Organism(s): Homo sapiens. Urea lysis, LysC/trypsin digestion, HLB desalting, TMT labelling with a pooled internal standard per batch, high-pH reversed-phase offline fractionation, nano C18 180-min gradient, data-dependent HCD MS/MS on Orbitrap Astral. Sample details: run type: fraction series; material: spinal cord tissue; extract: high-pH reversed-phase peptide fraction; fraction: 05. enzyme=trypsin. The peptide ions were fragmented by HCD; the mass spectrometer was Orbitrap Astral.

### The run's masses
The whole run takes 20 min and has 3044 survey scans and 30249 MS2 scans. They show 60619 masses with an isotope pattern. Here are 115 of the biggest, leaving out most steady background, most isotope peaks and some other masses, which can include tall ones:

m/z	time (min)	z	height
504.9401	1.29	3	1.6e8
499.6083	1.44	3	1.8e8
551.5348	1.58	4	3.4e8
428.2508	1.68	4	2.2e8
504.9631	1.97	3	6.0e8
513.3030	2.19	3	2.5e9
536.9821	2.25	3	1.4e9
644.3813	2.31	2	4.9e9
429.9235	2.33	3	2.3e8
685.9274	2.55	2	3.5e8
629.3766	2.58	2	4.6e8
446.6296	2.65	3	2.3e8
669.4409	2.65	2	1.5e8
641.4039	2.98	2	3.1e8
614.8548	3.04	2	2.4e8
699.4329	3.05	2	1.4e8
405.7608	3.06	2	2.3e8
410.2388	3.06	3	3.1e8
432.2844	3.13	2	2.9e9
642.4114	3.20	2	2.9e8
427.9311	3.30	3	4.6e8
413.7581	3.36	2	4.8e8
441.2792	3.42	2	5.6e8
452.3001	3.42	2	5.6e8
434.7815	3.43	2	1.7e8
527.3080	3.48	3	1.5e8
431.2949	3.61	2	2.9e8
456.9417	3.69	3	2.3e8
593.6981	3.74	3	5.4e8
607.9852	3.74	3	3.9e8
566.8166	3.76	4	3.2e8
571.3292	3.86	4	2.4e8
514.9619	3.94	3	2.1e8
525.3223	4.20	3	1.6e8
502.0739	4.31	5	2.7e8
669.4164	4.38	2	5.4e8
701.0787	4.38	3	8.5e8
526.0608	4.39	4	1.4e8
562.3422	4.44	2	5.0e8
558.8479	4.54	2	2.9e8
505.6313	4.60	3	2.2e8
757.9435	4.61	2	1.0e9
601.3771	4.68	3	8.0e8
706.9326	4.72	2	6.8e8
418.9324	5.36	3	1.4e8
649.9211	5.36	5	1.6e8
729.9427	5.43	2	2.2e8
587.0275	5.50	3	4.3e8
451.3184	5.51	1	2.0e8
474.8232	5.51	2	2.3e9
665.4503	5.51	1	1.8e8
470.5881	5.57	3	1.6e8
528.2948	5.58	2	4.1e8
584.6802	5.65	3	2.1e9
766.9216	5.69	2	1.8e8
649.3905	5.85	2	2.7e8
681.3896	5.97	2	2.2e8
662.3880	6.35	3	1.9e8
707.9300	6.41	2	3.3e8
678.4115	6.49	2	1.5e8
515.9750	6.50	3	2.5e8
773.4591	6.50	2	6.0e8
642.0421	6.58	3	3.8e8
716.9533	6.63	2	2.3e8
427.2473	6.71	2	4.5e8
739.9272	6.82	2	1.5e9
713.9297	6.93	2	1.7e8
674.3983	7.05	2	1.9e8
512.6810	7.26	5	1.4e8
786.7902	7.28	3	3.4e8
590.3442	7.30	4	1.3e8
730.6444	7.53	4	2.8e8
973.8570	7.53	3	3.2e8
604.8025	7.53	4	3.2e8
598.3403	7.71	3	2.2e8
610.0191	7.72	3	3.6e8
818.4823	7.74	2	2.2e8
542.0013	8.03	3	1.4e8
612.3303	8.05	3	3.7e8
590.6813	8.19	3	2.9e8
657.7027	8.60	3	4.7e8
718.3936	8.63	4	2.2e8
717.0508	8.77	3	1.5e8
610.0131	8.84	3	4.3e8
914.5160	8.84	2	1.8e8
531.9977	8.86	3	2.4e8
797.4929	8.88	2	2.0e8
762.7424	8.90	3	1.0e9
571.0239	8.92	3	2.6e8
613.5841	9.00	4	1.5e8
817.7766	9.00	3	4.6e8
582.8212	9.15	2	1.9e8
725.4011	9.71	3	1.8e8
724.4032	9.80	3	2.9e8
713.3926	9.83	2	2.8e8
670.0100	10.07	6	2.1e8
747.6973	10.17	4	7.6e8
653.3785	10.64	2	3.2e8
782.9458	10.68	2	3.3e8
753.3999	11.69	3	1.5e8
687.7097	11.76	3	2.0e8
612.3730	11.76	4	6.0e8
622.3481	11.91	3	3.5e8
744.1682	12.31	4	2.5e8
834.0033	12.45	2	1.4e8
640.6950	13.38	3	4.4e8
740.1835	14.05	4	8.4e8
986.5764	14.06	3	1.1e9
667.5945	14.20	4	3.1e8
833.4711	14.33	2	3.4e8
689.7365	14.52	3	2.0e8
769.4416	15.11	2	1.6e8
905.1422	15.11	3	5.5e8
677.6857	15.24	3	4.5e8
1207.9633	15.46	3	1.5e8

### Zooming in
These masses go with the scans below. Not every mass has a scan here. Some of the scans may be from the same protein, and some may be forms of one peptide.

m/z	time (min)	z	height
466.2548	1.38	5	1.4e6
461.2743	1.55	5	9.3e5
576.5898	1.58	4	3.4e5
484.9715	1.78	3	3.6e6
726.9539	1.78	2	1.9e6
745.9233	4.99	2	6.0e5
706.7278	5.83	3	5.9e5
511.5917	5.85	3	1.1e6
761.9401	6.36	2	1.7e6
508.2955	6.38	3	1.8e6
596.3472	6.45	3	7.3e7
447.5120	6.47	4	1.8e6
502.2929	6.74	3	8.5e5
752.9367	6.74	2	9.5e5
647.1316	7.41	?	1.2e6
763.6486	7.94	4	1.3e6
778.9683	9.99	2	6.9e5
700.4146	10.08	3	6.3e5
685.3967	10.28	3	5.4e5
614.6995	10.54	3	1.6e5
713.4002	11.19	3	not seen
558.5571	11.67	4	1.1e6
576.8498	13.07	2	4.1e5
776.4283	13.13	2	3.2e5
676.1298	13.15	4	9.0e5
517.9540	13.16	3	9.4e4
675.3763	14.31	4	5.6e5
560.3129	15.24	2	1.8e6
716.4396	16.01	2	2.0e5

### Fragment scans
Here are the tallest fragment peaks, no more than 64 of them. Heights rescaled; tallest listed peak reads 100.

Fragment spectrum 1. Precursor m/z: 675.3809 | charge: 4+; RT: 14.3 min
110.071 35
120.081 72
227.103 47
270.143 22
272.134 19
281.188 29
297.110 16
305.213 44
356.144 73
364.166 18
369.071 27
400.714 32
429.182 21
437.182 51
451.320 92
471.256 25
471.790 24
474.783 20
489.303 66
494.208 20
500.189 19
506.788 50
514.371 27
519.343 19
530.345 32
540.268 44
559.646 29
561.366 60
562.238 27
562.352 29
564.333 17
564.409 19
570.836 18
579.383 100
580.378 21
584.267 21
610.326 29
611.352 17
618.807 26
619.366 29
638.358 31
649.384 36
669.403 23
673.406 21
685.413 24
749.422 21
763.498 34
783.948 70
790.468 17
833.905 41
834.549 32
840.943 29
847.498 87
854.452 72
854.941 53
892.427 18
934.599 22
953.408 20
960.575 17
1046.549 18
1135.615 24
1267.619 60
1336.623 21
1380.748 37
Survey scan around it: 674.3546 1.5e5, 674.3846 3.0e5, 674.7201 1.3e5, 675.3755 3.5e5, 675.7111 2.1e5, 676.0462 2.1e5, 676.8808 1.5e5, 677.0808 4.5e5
Marked peaks: 451.32 = y1 +K[TMTpro] | 579.38 = y2 +Q | 763.50 = y4 +AL | 834.55 = y5 +A | 790.47 = b4 | 847.50 = b5 +G | 960.58 = b6 +L | 561.37 = y2-H2O | 562.35 = y2-NH3 | 471.79 = b6-H2O^2 | 305.21 = whole tag
Putative IDs: {"[TMTpro]-LNR[Deamidated]TGLC[Carbamidomethyl]YLPEELAALQK[TMTpro]": "moderate, 80%", "none of these": "very weak, 20%"}
Protein: Protein flightless-1 homolog (FLII, Q13045), if the peptide is right

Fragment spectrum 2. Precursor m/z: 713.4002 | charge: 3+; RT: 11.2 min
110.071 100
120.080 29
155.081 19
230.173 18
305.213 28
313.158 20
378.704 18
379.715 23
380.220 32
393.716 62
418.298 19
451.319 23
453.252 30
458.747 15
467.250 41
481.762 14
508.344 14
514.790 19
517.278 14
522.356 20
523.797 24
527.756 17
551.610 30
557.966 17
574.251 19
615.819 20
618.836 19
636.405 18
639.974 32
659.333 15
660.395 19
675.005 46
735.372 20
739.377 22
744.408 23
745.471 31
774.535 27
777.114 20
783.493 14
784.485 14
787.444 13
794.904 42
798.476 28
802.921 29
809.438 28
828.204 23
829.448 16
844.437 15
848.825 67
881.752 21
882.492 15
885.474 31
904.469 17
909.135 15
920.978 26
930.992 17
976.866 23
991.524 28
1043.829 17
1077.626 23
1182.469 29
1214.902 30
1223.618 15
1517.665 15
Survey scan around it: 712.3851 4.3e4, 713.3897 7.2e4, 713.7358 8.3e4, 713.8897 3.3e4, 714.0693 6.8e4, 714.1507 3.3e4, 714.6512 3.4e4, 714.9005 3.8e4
Marked peaks: 451.32 = y1 +K[TMTpro] | 522.36 = y2 +A | 636.41 = y3 +N | 393.72 = b4^2 | 467.25 = b5^2 +F | 523.80 = b6^2 +I | 844.44 = b12^2 | 514.79 = b6-H2O^2 | 110.07 = immonium H | 120.08 = immonium F | 305.21 = whole tag
Putative IDs: {"[TMTpro]-ALC[Carbamidomethyl]HFIVDELNAK[TMTpro]": "strong, 95%"}
Protein: Beta-soluble NSF attachment protein (NAPB, Q9H115)

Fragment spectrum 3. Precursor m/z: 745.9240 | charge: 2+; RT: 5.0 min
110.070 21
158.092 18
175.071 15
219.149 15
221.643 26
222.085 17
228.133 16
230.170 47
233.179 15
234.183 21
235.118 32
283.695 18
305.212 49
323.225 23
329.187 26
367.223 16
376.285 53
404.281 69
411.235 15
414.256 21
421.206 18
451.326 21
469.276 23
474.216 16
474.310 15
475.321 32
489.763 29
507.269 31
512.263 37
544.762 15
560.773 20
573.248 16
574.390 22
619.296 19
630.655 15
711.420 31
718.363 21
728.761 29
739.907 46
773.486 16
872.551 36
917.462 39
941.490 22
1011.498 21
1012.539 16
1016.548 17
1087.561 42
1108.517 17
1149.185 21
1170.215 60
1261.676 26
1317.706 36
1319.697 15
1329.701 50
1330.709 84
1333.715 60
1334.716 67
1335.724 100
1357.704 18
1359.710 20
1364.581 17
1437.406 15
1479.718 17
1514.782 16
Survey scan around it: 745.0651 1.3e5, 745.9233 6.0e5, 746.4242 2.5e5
Marked peaks: 619.30 = y5 | 718.36 = y6 +V | 917.46 = y8 +QA | 1016.55 = y9 +V | 1087.56 = y10 +A | 404.28 = b1 +[TMTpro]-V | 475.32 = b2 +A | 574.39 = b3 +V | 773.49 = b5 +QA | 872.55 = b6 +V | 158.09 = y1-NH3 | 474.22 = y4-NH3 | 376.29 = a1 | 305.21 = whole tag
Putative IDs: {"[TMTpro]-VAVQAVQAMNR": "very strong, 99%"}
Protein: Isoform 2 of Guanylate kinase (GUK1, Q16774-2) (or a close relative)

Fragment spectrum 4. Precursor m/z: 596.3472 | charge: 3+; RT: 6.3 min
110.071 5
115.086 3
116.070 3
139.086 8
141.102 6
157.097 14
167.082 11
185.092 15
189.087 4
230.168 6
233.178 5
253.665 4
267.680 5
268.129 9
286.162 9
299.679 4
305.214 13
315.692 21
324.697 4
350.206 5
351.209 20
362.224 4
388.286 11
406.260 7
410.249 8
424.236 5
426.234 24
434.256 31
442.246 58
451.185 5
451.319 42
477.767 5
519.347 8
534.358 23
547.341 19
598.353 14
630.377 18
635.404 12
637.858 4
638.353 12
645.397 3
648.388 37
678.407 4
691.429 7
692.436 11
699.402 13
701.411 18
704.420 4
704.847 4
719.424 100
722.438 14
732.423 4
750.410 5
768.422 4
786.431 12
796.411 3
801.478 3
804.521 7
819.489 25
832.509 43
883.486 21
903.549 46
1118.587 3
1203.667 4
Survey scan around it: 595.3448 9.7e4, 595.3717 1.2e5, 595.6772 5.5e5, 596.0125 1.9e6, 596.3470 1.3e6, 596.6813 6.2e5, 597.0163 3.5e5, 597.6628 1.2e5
Marked peaks: 451.32 = y1 +K[TMTpro] | 598.35 = y2 +M[Oxidation] | 299.68 = y2^2 | 699.40 = y3 +T | 350.21 = y3^2 | 786.43 = y4 +S | 883.49 = y5 +P | 442.25 = y5^2 | 477.77 = y6^2 +A | 434.26 = b1 +[TMTpro]-E | 547.34 = b2 +I | 648.39 = b3 +T | 719.42 = b4 +A | 832.51 = b5 +L | 903.55 = b6 +A | 534.36 = y2-CH4SO | 267.68 = y2-CH4SO^2 | 635.40 = y3-CH4SO | 722.44 = y4-CH4SO | 768.42 = y4-H2O | 819.49 = y5-CH4SO | 410.25 = y5-CH4SO^2 | 630.38 = b3-H2O | 701.41 = b4-H2O | 406.26 = a1 | 519.35 = a2 | 691.43 = a4 | 157.10 = int(PS-CO) | 167.08 = int(PS-H2O) | 185.09 = int(PS) | 189.09 = int(ST) | 305.21 = whole tag | 692.44 = a4 M+1
Putative IDs: {"[TMTpro]-EITALAPSTM[Oxidation]K[TMTpro] picked at isotope +1": "strong, 90%"}
Protein: Actin, cytoplasmic 2 (ACTG1, P63261) (or a close relative)

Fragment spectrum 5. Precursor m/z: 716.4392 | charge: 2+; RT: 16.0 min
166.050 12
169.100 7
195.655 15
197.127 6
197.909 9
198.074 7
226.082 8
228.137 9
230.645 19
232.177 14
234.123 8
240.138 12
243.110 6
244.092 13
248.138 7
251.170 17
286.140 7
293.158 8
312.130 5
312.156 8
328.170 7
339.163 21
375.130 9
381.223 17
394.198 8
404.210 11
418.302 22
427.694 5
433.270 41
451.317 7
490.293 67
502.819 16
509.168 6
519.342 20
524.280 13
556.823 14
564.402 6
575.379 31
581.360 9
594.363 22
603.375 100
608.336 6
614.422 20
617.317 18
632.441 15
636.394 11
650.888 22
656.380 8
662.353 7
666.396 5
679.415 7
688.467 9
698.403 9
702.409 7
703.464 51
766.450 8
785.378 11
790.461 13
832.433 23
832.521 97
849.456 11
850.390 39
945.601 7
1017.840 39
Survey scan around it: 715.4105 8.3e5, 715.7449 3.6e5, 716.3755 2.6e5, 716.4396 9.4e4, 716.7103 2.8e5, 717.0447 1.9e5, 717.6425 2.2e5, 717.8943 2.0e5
Marked peaks: 418.30 = b1 +[TMTpro]-L | 519.34 = b2 +T | 632.44 = b3 +L | 703.46 = b4 +A | 832.52 = b5 +E | 945.60 = b6 +L | 614.42 = b3-H2O
Putative IDs: {"[TMTpro]-LTLAELNQIL": "very strong, 98%"}
Protein: Glycogen debranching enzyme (AGL, P35573)

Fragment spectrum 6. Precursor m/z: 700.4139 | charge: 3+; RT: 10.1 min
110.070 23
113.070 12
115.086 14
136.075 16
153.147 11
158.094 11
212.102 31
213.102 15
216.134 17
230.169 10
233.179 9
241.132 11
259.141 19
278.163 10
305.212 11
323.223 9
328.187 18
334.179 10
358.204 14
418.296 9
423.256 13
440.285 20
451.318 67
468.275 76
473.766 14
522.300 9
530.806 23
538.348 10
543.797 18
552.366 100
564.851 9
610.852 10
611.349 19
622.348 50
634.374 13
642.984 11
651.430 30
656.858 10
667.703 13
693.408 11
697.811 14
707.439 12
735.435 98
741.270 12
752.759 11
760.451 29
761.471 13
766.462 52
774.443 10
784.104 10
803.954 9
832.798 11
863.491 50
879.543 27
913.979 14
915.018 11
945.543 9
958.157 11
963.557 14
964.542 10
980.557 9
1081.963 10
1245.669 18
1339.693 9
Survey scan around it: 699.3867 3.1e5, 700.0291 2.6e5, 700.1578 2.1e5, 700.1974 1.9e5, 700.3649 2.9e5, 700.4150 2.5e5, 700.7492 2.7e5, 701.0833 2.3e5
Marked peaks: 451.32 = y1 +K[TMTpro] | 552.37 = y2 +T | 651.43 = y3 +V | 766.46 = y4 +D | 879.54 = y5 +L | 468.28 = b1 +[TMTpro]-Y | 622.35 = b3 +PG | 735.44 = b4 +I | 863.49 = b5 +Q | 964.54 = b6 +T | 610.85 = b8^2 +R[Deamidated]V | 774.44 = b11^2 +LDV | 707.44 = a4 | 259.14 = int(TR[Deamidated]) | 328.19 = int(VLD) | 358.20 = int(TR[Deamidated]V) | 136.08 = immonium Y | 305.21 = whole tag
Putative IDs: {"[TMTpro]-YPGIQTR[Deamidated]VLDVTK[TMTpro]": "strong, 90%"}
Protein: Dehydrogenase/reductase SDR family member 6 (BDH2, Q9BUT1)

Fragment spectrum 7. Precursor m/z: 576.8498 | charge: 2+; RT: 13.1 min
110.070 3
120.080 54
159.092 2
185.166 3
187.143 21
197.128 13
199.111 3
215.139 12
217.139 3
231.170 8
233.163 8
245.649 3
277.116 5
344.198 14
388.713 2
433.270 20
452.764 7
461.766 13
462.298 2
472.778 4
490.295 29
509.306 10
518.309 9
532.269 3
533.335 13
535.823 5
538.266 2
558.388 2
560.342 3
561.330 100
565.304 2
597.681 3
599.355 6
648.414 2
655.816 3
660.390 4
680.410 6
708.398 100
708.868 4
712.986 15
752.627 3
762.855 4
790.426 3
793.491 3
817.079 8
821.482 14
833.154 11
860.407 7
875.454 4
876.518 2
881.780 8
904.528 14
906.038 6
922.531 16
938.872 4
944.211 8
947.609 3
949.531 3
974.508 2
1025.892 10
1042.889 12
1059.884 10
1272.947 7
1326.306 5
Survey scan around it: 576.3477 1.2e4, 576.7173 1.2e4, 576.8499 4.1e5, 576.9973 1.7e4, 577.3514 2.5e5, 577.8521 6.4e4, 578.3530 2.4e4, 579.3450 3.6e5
Marked peaks: 231.17 = y2 +LV | 433.27 = b1 +[TMTpro]-Q | 490.30 = b2 +G | 561.33 = b3 +A | 708.40 = b4 +F | 821.48 = b5 +I | 922.53 = b6 +T | 462.30 = a2 | 533.34 = a3 | 793.49 = a5 | 187.14 = int(IT-CO) | 197.13 = int(IT-H2O) | 215.14 = int(IT) | 120.08 = immonium F
Putative IDs: {"[TMTpro]-QGAFITLV": "very strong, 98%"}
Protein: 3-ketodihydrosphingosine reductase (KDSR, Q06136)

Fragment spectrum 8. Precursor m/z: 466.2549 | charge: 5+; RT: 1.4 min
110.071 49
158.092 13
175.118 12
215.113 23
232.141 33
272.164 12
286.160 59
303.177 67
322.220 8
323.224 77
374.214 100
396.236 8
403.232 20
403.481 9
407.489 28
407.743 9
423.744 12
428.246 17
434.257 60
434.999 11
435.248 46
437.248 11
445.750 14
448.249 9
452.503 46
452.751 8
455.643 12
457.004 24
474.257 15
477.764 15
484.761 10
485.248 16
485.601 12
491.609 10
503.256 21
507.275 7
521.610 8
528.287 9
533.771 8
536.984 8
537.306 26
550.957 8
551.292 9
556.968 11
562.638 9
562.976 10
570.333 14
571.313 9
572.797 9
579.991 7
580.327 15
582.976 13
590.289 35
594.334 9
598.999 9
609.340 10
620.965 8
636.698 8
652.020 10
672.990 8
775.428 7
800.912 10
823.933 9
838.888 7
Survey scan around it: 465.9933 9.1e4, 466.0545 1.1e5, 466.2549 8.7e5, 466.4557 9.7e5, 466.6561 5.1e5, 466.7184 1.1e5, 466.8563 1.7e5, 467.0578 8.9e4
Marked peaks: nothing assigned
Putative IDs: no confident match

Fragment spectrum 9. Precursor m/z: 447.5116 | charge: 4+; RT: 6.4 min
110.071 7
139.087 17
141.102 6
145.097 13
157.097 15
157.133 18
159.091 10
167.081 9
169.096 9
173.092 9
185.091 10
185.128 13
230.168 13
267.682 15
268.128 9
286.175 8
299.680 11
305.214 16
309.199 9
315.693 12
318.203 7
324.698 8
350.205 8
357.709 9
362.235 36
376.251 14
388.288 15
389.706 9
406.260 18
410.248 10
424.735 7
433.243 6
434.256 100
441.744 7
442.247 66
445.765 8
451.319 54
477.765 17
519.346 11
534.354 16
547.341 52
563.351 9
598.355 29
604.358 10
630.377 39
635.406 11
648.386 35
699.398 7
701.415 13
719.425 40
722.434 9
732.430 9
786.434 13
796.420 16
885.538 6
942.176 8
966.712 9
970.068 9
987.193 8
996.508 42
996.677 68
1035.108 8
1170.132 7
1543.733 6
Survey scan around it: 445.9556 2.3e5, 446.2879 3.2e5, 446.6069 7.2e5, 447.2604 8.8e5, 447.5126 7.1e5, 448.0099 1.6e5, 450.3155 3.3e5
Marked peaks: 451.32 = y1 +K[TMTpro] | 598.36 = y2 +M[Oxidation] | 299.68 = y2^2 | 699.40 = y3 +T | 350.21 = y3^2 | 786.43 = y4 +S | 442.25 = y5^2 +P | 477.77 = y6^2 +A | 434.26 = b1 +[TMTpro]-E | 547.34 = b2 +I | 648.39 = b3 +T | 719.43 = b4 +A | 534.35 = y2-CH4SO | 267.68 = y2-CH4SO^2 | 635.41 = y3-CH4SO | 318.20 = y3-CH4SO^2 | 722.43 = y4-CH4SO | 410.25 = y5-CH4SO^2 | 433.24 = y5-H2O^2 | 445.77 = y6-CH4SO^2 | 630.38 = b3-H2O | 701.42 = b4-H2O | 885.54 = b6-H2O | 406.26 = a1 | 519.35 = a2 | 141.10 = int(AP-CO) | 145.10 = int(TA-CO) | 157.10 = int(PS-CO) | 157.13 = int(AL-CO) | 167.08 = int(PS-H2O) | 169.10 = int(AP) | 173.09 = int(TA) | 185.09 = int(PS) | 185.13 = int(AL) | 286.18 = int(ITA) | 305.21 = whole tag
Putative IDs: {"[TMTpro]-EITALAPSTM[Oxidation]K[TMTpro] picked at isotope +1": "strong, 90%"}
Protein: Actin, cytoplasmic 2 (ACTG1, P63261) (or a close relative)

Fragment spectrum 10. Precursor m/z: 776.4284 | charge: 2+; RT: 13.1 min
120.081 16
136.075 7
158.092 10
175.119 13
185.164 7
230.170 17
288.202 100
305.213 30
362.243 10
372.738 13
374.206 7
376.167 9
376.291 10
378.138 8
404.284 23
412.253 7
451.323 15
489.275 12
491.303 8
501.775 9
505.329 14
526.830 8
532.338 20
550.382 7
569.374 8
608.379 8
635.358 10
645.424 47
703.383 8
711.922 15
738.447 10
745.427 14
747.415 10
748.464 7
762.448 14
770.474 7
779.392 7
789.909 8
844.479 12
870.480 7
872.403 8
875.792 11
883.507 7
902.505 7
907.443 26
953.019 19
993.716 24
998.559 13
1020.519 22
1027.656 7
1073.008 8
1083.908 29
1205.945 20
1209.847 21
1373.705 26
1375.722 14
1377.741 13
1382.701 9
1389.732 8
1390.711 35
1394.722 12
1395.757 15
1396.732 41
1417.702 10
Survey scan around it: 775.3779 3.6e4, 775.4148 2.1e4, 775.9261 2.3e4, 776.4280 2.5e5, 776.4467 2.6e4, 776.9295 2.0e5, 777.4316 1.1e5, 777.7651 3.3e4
Marked peaks: 175.12 = y1 +R | 288.20 = y2 +L | 907.44 = y7 | 1020.52 = y8 +L | 404.28 = b1 +[TMTpro]-V | 532.34 = b2 +Q | 645.42 = b3 +L | 1377.74 = b9 | 158.09 = y1-NH3 | 376.29 = a1 | 376.17 = int(PFM) | 120.08 = immonium F | 305.21 = whole tag
Putative IDs: {"[TMTpro]-VQLPFMEDLR": "very strong, 98%"}
Protein: X-ray repair cross-complementing protein 5 (XRCC5, P13010)

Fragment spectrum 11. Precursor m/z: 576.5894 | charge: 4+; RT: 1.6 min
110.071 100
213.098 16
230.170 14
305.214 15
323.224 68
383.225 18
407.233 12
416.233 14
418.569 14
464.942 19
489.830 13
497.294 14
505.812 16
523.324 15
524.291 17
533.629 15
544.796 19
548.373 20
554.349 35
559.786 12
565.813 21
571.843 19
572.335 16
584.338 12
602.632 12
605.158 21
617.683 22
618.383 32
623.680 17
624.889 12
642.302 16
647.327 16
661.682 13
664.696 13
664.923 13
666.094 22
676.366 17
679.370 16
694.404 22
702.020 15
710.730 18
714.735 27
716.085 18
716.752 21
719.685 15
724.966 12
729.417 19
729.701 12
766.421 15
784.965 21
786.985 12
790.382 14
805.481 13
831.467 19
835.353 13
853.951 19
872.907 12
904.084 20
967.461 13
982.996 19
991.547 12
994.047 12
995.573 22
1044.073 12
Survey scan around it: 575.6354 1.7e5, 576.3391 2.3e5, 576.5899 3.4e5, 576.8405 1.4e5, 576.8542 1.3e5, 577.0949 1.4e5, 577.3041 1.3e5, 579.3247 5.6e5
Marked peaks: 694.40 = y3 +NEK[TMTpro] | 831.47 = y4 +H | 416.23 = y4^2 | 489.83 = b3^2 +[TMTpro]-LK[TMTpro]Q | 554.35 = b4^2 +E | 618.38 = b5^2 +Q | 407.23 = y4-H2O^2 | 571.84 = prec-H2O^4 | 110.07 = immonium H | 305.21 = whole tag
Putative IDs: {"[TMTpro]-LK[TMTpro]QEQHVHNEK[TMTpro] picked at isotope +1": "strong, 90%"}
Protein: cAMP-dependent protein kinase catalytic subunit PRKX (PRKX, P51817)

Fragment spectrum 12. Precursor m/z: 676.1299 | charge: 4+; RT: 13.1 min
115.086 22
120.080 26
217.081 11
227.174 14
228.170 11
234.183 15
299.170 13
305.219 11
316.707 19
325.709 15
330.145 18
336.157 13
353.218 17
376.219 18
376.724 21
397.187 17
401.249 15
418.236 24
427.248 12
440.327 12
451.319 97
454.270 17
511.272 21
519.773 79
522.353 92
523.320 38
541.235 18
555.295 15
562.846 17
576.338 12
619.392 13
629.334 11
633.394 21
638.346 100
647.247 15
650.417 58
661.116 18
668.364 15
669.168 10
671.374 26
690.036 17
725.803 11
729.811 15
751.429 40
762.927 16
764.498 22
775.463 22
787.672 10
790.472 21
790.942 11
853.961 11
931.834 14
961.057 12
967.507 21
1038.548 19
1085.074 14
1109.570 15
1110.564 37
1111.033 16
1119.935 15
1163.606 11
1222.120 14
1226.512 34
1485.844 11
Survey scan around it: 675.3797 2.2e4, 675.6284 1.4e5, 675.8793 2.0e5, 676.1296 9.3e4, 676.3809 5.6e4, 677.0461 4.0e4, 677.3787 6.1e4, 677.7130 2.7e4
Marked peaks: 451.32 = y1 +K[TMTpro] | 638.35 = b3 +[TMTpro]-FEG | 751.43 = b4 +I | 967.51 = b6 +SE | 1038.55 = b7 +A | 1109.57 = b8 +A | 671.37 = prec-H2O^4 | 120.08 = immonium F
Putative IDs: {"[TMTpro]-FEGISEAASK[TMTpro]EYSLEK[TMTpro] picked at isotope +1": "moderate, 65%", "none of these": "very weak, 35%"}
Protein: Dynein axonemal heavy chain 7 (DNAH7, Q8WXX0), if the peptide is right

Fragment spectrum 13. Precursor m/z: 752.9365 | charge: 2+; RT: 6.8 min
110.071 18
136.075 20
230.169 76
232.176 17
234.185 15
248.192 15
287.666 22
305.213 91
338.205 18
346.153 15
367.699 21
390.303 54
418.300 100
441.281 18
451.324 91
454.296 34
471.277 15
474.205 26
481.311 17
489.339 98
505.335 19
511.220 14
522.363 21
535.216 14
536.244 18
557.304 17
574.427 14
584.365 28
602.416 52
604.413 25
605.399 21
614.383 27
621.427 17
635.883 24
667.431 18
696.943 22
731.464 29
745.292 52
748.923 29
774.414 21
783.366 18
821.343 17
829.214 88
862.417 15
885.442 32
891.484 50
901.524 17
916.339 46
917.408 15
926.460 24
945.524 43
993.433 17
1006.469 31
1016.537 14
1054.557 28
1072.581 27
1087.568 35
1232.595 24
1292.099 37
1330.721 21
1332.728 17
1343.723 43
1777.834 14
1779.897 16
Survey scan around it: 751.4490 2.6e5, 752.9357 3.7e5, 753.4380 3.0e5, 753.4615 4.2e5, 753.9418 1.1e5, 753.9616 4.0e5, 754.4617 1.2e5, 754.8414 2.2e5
Marked peaks: 451.32 = y1 +K[TMTpro] | 614.38 = y2 +Y | 774.41 = y3 +C[Carbamidomethyl] | 1016.54 = y5 +IE | 1087.57 = y6 +A | 418.30 = b1 +[TMTpro]-I | 489.34 = b2 +A | 602.42 = b3 +I | 731.46 = b4 +E | 891.48 = b5 +C[Carbamidomethyl] | 1054.56 = b6 +Y | 885.44 = y4-H2O | 390.30 = a1 | 574.43 = a3 | 474.21 = int(AIEC[Carbamidomethyl]) | 136.08 = immonium Y | 305.21 = whole tag
Putative IDs: {"[TMTpro]-IAIEC[Carbamidomethyl]YK[TMTpro]": "very strong, 98%"}
Protein: 3-ketodihydrosphingosine reductase (KDSR, Q06136)

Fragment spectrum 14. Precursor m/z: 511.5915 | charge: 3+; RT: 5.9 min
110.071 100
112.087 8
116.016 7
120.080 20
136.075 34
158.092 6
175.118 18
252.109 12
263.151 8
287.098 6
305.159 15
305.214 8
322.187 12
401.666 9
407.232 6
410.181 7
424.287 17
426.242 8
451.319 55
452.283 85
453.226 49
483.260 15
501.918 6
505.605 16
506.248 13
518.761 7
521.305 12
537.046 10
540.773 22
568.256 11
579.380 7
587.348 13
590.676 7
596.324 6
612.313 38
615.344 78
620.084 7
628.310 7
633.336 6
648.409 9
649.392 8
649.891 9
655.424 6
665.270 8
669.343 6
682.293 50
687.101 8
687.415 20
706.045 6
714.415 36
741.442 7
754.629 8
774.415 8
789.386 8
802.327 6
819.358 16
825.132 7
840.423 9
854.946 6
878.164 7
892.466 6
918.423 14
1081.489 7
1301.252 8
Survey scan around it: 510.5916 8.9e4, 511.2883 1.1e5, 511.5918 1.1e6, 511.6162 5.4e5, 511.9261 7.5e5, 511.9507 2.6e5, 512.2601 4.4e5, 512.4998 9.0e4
Marked peaks: 175.12 = y1 +R | 322.19 = y2 +F | 453.23 = y3 +M | 568.26 = y4 +D | 682.29 = y5 +N | 819.36 = y6 +H | 410.18 = y6^2 | 918.42 = y7 +V | 1081.49 = y8 +Y | 452.28 = b1 +[TMTpro]-F | 615.34 = b2 +Y | 714.42 = b3 +V | 426.24 = b4^2 +H | 483.26 = b5^2 +N | 540.77 = b6^2 +D | 158.09 = y1-NH3 | 305.16 = y2-NH3 | 665.27 = y5-NH3 | 802.33 = y6-NH3 | 401.67 = y6-NH3^2 | 424.29 = a1 | 587.35 = a2 | 252.11 = int(HN) | 110.07 = immonium H | 112.09 = immonium R-NH3 | 120.08 = immonium F | 136.08 = immonium Y | 305.21 = whole tag
Putative IDs: {"[TMTpro]-FYVHNDMFR": "very strong, 99%"}
Protein: Ras GTPase-activating protein-binding protein 2 (G3BP2, Q9UN86)

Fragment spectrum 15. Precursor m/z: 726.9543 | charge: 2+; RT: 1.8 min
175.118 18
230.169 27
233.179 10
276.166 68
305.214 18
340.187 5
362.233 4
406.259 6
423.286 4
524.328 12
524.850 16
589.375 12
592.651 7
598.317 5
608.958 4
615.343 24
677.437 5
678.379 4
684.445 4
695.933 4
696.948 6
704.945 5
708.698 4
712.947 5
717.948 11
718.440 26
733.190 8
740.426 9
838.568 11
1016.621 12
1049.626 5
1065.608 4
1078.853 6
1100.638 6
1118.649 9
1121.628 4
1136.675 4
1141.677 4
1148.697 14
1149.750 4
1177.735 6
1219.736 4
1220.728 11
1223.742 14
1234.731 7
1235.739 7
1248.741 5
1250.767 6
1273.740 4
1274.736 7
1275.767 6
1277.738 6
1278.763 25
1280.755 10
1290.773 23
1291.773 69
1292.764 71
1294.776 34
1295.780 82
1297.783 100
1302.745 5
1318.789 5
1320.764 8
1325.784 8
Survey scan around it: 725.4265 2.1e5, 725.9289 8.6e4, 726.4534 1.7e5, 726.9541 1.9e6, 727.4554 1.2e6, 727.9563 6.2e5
Marked peaks: 175.12 = y1 +R | 276.17 = y2 +T | 615.34 = y5 +PLE | 524.33 = y6^2 +K[TMTpro] | 406.26 = b1 +[TMTpro]-T | 838.57 = b2 +K[TMTpro] | 524.85 = b4^2 +PL | 1177.74 = b5 +E | 589.38 = b5^2 | 598.32 = y5-NH3 | 1149.75 = a5 | 717.95 = prec-H2O^2 | 718.44 = prec-NH3^2 | 340.19 = int(PLE) | 305.21 = whole tag
Putative IDs: {"[TMTpro]-TK[TMTpro]PLETR": "strong, 95%"}
Protein: 3-ketodihydrosphingosine reductase (KDSR, Q06136)

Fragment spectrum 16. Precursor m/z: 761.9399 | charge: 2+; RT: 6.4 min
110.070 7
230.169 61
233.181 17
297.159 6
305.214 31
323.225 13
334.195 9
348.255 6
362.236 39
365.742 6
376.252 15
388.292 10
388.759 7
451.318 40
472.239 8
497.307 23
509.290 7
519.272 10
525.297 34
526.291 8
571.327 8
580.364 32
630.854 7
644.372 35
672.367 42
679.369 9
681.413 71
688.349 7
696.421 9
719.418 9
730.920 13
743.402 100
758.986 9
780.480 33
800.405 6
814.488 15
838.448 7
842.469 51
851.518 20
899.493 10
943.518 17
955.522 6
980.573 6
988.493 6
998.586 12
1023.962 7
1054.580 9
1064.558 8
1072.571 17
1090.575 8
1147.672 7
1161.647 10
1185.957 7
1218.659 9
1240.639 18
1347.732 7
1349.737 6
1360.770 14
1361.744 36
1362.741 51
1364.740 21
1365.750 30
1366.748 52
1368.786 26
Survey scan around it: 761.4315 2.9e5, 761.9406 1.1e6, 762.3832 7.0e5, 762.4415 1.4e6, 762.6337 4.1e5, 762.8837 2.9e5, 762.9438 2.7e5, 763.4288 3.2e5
Marked peaks: 451.32 = y1 +K[TMTpro] | 580.36 = y2 +E | 681.41 = y3 +T | 780.48 = y4 +V | 851.52 = y5 +A | 998.59 = y6 +F | 1161.65 = y7 +Y | 362.24 = b1 +[TMTpro]-G | 525.30 = b2 +Y | 672.37 = b3 +F | 743.40 = b4 +A | 842.47 = b5 +V | 943.52 = b6 +T | 1072.57 = b7 +E | 980.57 = y6-H2O | 497.31 = a2 | 644.37 = a3 | 305.21 = whole tag
Putative IDs: {"[TMTpro]-GYFAVTEK[TMTpro]": "very strong, 99%"}
Protein: Protein flightless-1 homolog (FLII, Q13045)

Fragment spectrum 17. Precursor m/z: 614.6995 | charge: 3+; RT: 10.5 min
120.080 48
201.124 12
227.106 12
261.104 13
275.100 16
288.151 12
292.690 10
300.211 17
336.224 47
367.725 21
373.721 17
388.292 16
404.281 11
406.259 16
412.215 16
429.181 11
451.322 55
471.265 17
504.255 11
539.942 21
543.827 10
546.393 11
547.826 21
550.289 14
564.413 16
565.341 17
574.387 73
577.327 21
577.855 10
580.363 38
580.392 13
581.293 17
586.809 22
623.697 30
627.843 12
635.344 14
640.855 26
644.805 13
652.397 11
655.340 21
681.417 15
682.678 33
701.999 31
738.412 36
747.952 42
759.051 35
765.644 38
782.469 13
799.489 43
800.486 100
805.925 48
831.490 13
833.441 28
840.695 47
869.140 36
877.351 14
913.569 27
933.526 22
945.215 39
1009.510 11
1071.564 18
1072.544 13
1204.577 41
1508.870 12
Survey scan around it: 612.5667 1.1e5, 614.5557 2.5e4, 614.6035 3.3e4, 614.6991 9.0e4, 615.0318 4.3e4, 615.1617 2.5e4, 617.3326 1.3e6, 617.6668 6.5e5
Marked peaks: 451.32 = y1 +K[TMTpro] | 580.36 = y2 +E | 681.42 = y3 +T | 782.47 = y4 +T | 404.28 = b1 +[TMTpro]-V | 574.39 = b3 +VA | 800.49 = b5 +PE | 913.57 = b6 +L | 577.33 = y7-H2O^2 | 546.39 = a3 | 120.08 = immonium F
Putative IDs: {"[TMTpro]-VVAPELFTTEK[TMTpro]": "very strong, 99%"}
Protein: Glycogen debranching enzyme (AGL, P35573)

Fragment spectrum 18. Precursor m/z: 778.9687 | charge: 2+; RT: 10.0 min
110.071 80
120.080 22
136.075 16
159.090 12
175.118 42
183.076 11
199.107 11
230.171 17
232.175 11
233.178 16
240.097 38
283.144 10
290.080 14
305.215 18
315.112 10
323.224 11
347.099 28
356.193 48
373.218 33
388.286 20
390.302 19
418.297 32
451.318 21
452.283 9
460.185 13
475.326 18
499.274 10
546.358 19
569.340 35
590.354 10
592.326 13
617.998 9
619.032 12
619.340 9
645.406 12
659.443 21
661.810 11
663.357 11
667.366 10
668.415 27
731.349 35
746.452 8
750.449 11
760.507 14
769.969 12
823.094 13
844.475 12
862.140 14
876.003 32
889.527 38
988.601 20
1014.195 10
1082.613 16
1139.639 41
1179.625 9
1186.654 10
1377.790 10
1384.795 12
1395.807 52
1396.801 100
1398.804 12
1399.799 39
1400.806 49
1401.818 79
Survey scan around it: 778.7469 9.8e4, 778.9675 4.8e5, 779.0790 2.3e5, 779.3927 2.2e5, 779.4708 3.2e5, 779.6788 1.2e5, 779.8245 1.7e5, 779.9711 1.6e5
Marked peaks: 175.12 = y1 +R | 373.22 = y3 +PT | 569.34 = y5 +PV | 668.42 = y6 +V | 1082.61 = y10 | 1139.64 = y11 +G | 418.30 = b1 +[TMTpro]-L | 475.33 = b2 +G | 546.36 = b3 +A | 659.44 = b4 +L | 889.53 = b6 +TE | 988.60 = b7 +V | 356.19 = y3-NH3 | 390.30 = a1 | 769.97 = prec-H2O^2 | 305.22 = whole tag
Putative IDs: {"[TMTpro]-LGALTEVPVPTR": "very strong, 99%"}
Protein: Electrogenic sodium bicarbonate cotransporter 1 (SLC4A4, Q9Y6R1)

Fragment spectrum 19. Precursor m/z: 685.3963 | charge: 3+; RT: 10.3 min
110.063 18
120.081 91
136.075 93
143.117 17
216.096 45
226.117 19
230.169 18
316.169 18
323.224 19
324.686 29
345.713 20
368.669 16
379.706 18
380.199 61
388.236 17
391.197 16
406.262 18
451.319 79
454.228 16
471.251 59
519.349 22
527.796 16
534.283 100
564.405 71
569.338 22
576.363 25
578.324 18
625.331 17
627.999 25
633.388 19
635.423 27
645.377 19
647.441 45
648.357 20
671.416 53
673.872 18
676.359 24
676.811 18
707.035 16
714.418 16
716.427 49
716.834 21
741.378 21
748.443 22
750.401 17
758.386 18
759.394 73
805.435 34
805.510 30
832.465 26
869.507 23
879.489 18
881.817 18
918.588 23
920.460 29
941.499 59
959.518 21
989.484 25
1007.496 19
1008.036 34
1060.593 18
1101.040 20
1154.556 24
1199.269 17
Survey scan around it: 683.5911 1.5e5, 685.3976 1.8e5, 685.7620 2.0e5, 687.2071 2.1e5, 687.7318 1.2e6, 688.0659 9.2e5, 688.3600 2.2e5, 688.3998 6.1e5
Marked peaks: 451.32 = y1 +K[TMTpro] | 564.41 = y2 +I | 869.51 = y5 +SAM[Oxidation] | 534.28 = b2 +[TMTpro]-ND | 759.39 = b4 +PQ | 959.52 = b6 +LS | 647.44 = y3-CH4SO | 805.51 = y5-CH4SO | 918.59 = y6-CH4SO | 741.38 = b4-H2O | 941.50 = b6-H2O | 454.23 = int(DPQL)
Putative IDs: {"[TMTpro]-NDPQLSLISAM[Oxidation]IK[TMTpro]": "very strong, 99%"}
Protein: Signal transducing adapter molecule 1 (STAM, Q92783)

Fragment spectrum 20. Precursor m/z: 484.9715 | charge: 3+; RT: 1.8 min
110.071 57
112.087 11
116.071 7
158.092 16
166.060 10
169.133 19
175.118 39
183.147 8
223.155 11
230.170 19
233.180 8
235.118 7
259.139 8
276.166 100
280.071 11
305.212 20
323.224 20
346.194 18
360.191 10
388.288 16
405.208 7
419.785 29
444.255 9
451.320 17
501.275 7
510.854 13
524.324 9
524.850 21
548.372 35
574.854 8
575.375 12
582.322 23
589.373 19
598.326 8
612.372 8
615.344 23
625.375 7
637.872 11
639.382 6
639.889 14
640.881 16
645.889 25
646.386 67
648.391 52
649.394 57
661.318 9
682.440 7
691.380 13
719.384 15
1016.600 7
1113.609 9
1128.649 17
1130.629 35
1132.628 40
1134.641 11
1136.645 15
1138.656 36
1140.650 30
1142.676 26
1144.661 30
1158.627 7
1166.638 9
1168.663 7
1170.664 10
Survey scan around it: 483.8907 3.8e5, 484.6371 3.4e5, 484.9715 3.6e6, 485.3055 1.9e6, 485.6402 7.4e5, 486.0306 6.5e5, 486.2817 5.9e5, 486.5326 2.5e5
The same neutral mass as scan 15, in a different charge state and at about the same time. The peaks in common include that scan's b4^2, b5^2, y1, y2, y5 and y6^2.
Marked peaks: 175.12 = y1 +R | 276.17 = y2 +T | 405.21 = y3 +E | 615.34 = y5 +PL | 524.32 = y6^2 +K[TMTpro] | 419.79 = b2^2 +[TMTpro]-TK[TMTpro] | 524.85 = b4^2 +PL | 589.37 = b5^2 +E | 639.89 = b6^2 +T | 158.09 = y1-NH3 | 259.14 = y2-NH3 | 112.09 = immonium R-NH3 | 305.21 = whole tag
Putative IDs: {"[TMTpro]-TK[TMTpro]PLETR": "strong, 95%"}
Protein: 3-ketodihydrosphingosine reductase (KDSR, Q06136)

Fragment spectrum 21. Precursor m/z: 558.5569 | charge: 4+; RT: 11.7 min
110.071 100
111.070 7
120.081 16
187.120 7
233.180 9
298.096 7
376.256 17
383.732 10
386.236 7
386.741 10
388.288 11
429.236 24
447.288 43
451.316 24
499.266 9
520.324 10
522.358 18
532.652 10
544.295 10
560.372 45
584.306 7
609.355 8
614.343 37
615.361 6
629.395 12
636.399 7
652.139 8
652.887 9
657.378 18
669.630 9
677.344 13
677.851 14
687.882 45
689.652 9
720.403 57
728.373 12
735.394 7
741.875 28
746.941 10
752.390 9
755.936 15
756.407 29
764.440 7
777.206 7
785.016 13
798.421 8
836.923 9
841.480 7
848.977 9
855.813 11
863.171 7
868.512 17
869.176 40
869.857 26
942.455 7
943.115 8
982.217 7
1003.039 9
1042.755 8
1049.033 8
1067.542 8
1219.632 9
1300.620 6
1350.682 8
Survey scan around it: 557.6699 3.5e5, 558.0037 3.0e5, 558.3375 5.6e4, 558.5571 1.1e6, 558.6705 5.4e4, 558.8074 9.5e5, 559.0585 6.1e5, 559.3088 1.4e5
Against scan 2, the neutral mass is about 93.02 Da heavier. The peaks in common include that scan's y1, y2 and y3.
Marked peaks: 451.32 = y1 +K[TMTpro] | 522.36 = y2 +A | 636.40 = y3 +N | 614.34 = y8^2 | 687.88 = y9^2 +F | 756.41 = y10^2 +H | 376.26 = b1 +[TMTpro]-A | 447.29 = b2 +A | 560.37 = b3 +L | 720.40 = b4 +C[Carbamidomethyl] | 429.24 = b5^2 +H | 677.34 = b9^2 | 741.88 = b10^2 +E | 798.42 = b11^2 +L | 499.27 = y6-H2O^2 | 298.10 = int(C[Carbamidomethyl]H) | 110.07 = immonium H | 120.08 = immonium F | 677.85 = b9^2 M+1
Putative IDs: {"[TMTpro]-AALC[Carbamidomethyl]HFIVDELNAK[TMTpro] and a sodium ion in place of a proton (+21.982 Da), position not fixed by the fragments": "strong, 90%"}
Protein: Beta-soluble NSF attachment protein (NAPB, Q9H115)

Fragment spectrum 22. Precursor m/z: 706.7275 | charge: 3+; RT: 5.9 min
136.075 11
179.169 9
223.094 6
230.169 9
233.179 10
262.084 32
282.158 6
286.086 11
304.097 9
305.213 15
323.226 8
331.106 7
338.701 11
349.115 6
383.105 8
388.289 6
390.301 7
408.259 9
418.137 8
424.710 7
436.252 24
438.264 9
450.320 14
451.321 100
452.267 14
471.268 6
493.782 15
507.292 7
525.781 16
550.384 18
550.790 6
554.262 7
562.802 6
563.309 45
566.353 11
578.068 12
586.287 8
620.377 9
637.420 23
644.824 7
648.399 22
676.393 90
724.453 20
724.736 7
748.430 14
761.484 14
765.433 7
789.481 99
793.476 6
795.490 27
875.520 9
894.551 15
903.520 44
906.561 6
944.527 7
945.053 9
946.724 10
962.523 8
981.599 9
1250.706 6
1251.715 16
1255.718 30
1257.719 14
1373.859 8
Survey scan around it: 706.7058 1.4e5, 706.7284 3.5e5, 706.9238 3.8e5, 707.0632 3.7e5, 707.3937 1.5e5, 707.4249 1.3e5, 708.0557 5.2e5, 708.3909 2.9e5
Marked peaks: 451.32 = y1 +K[TMTpro] | 550.38 = y2 +V | 637.42 = y3 +S | 724.45 = y4 +S | 795.49 = y5 +A | 894.55 = y6 +V | 981.60 = y7 +S | 563.31 = b3 +[TMTpro]-SGN | 676.39 = b4 +I | 789.48 = b5 +I | 903.52 = b6 +N | 648.40 = a4 | 761.48 = a5 | 262.08 = int(NM[Oxidation]) | 331.11 = int(NM[Oxidation]S-H2O) | 349.12 = int(NM[Oxidation]S) | 305.21 = whole tag
Putative IDs: {"[TMTpro]-SGNIINM[Oxidation]SSVASSVK[TMTpro]": "very strong, 99%"}
Protein: Dehydrogenase/reductase SDR family member 6 (BDH2, Q9BUT1)
Likely also present: [TMTpro]-MAIQVDK[TMTpro], 2+, precursor 706.92. Ions: 507.29 = b2 | 620.38 = b3 | 748.43 = b4 | 793.48 = y4 | 906.56 = y5 | 962.52 = b6

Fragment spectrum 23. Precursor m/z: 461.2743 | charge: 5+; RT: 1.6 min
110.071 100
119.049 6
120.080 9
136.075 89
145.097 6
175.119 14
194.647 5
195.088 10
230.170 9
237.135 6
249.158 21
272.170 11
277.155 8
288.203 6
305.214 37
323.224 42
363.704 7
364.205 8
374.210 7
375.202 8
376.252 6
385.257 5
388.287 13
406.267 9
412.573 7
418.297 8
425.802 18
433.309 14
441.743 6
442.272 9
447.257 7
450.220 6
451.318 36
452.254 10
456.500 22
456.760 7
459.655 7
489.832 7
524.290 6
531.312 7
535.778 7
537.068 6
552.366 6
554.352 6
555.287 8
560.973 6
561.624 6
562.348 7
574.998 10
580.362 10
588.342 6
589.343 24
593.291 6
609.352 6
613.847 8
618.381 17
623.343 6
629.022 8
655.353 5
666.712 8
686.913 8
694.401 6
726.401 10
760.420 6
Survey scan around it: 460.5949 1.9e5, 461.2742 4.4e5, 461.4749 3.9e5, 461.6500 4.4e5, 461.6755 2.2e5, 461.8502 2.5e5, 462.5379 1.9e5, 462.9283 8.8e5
Marked peaks: 451.32 = y1 +K[TMTpro] | 580.36 = y2 +E | 694.40 = y3 +N | 629.02 = y10^3 | 418.30 = b1 +[TMTpro]-L | 425.80 = b2^2 +K[TMTpro] | 489.83 = b3^2 +Q | 554.35 = b4^2 +E | 618.38 = b5^2 +Q | 686.91 = b6^2 +H | 575.00 = b9^3 +VHN | 433.31 = y1-H2O | 562.35 = y2-H2O | 456.76 = y5-H2O^2 | 110.07 = immonium H | 305.21 = whole tag
Putative IDs: {"[TMTpro]-LK[TMTpro]QEQHVHNEK[TMTpro]": "very strong, 99%"}
Protein: cAMP-dependent protein kinase catalytic subunit PRKX (PRKX, P51817)

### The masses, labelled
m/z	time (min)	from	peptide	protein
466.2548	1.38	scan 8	unknown	-
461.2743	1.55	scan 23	[TMTpro]-LK[TMTpro]QEQHVHNEK[TMTpro]	PRKX
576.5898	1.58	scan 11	[TMTpro]-LK[TMTpro]QEQHVHNEK[TMTpro] picked at isotope +1	PRKX
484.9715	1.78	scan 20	[TMTpro]-TK[TMTpro]PLETR	KDSR
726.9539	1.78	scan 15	[TMTpro]-TK[TMTpro]PLETR	KDSR
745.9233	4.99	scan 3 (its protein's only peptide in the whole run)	[TMTpro]-VAVQAVQAMNR	GUK1 (or a close relative) (rests on one peptide)
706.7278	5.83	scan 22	[TMTpro]-SGNIINM[Oxidation]SSVASSVK[TMTpro]	BDH2
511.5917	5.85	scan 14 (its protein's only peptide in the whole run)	[TMTpro]-FYVHNDMFR	G3BP2 (rests on one peptide)
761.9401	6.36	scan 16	[TMTpro]-GYFAVTEK[TMTpro]	FLII
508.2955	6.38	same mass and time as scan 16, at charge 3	[TMTpro]-GYFAVTEK[TMTpro]	FLII
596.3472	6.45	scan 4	[TMTpro]-EITALAPSTM[Oxidation]K[TMTpro] picked at isotope +1	ACTG1 (or a close relative)
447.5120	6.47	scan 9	[TMTpro]-EITALAPSTM[Oxidation]K[TMTpro] picked at isotope +1	ACTG1 (or a close relative)
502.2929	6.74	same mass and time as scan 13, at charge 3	[TMTpro]-IAIEC[Carbamidomethyl]YK[TMTpro]	KDSR
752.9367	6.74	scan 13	[TMTpro]-IAIEC[Carbamidomethyl]YK[TMTpro]	KDSR
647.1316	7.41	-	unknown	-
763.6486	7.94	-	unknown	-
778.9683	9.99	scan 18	[TMTpro]-LGALTEVPVPTR	SLC4A4
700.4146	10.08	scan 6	[TMTpro]-YPGIQTR[Deamidated]VLDVTK[TMTpro]	BDH2
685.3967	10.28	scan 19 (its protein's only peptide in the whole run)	[TMTpro]-NDPQLSLISAM[Oxidation]IK[TMTpro]	STAM (rests on one peptide)
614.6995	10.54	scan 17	[TMTpro]-VVAPELFTTEK[TMTpro]	AGL
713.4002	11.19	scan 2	[TMTpro]-ALC[Carbamidomethyl]HFIVDELNAK[TMTpro]	NAPB
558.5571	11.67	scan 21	[TMTpro]-AALC[Carbamidomethyl]HFIVDELNAK[TMTpro] with a sodium ion in place of a proton (+21.982 Da) (unlocalised)	NAPB
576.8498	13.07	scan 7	[TMTpro]-QGAFITLV	KDSR
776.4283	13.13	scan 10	[TMTpro]-VQLPFMEDLR	XRCC5
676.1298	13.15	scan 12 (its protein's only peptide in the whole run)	[TMTpro]-FEGISEAASK[TMTpro]EYSLEK[TMTpro] picked at isotope +1 (uncertain)	DNAH7, if the peptide is right (rests on one peptide)
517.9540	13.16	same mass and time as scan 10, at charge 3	[TMTpro]-VQLPFMEDLR	XRCC5
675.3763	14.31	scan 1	[TMTpro]-LNR[Deamidated]TGLC[Carbamidomethyl]YLPEELAALQK[TMTpro] (uncertain)	FLII, if the peptide is right
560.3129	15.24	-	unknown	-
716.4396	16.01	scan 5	[TMTpro]-LTLAELNQIL	AGL

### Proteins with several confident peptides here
- Scans 2 and 21: 2 peptides of Beta-soluble NSF attachment protein (NAPB, Q9H115). These scans cover residues 209-222 of its 298 residues.
- Scans 5 and 17: 2 peptides of Glycogen debranching enzyme (AGL, P35573). These scans cover residues 899-908 and 1386-1396 of its 1532 residues.
- Scans 6 and 22: 2 peptides of Dehydrogenase/reductase SDR family member 6 (BDH2, Q9BUT1). These scans cover residues 49-61 and 125-139 of its 245 residues.
- Scans 7, 13, 15 and 20: 3 peptides of 3-ketodihydrosphingosine reductase (KDSR, Q06136). These scans cover residues 48-62 and 230-236 of its 332 residues.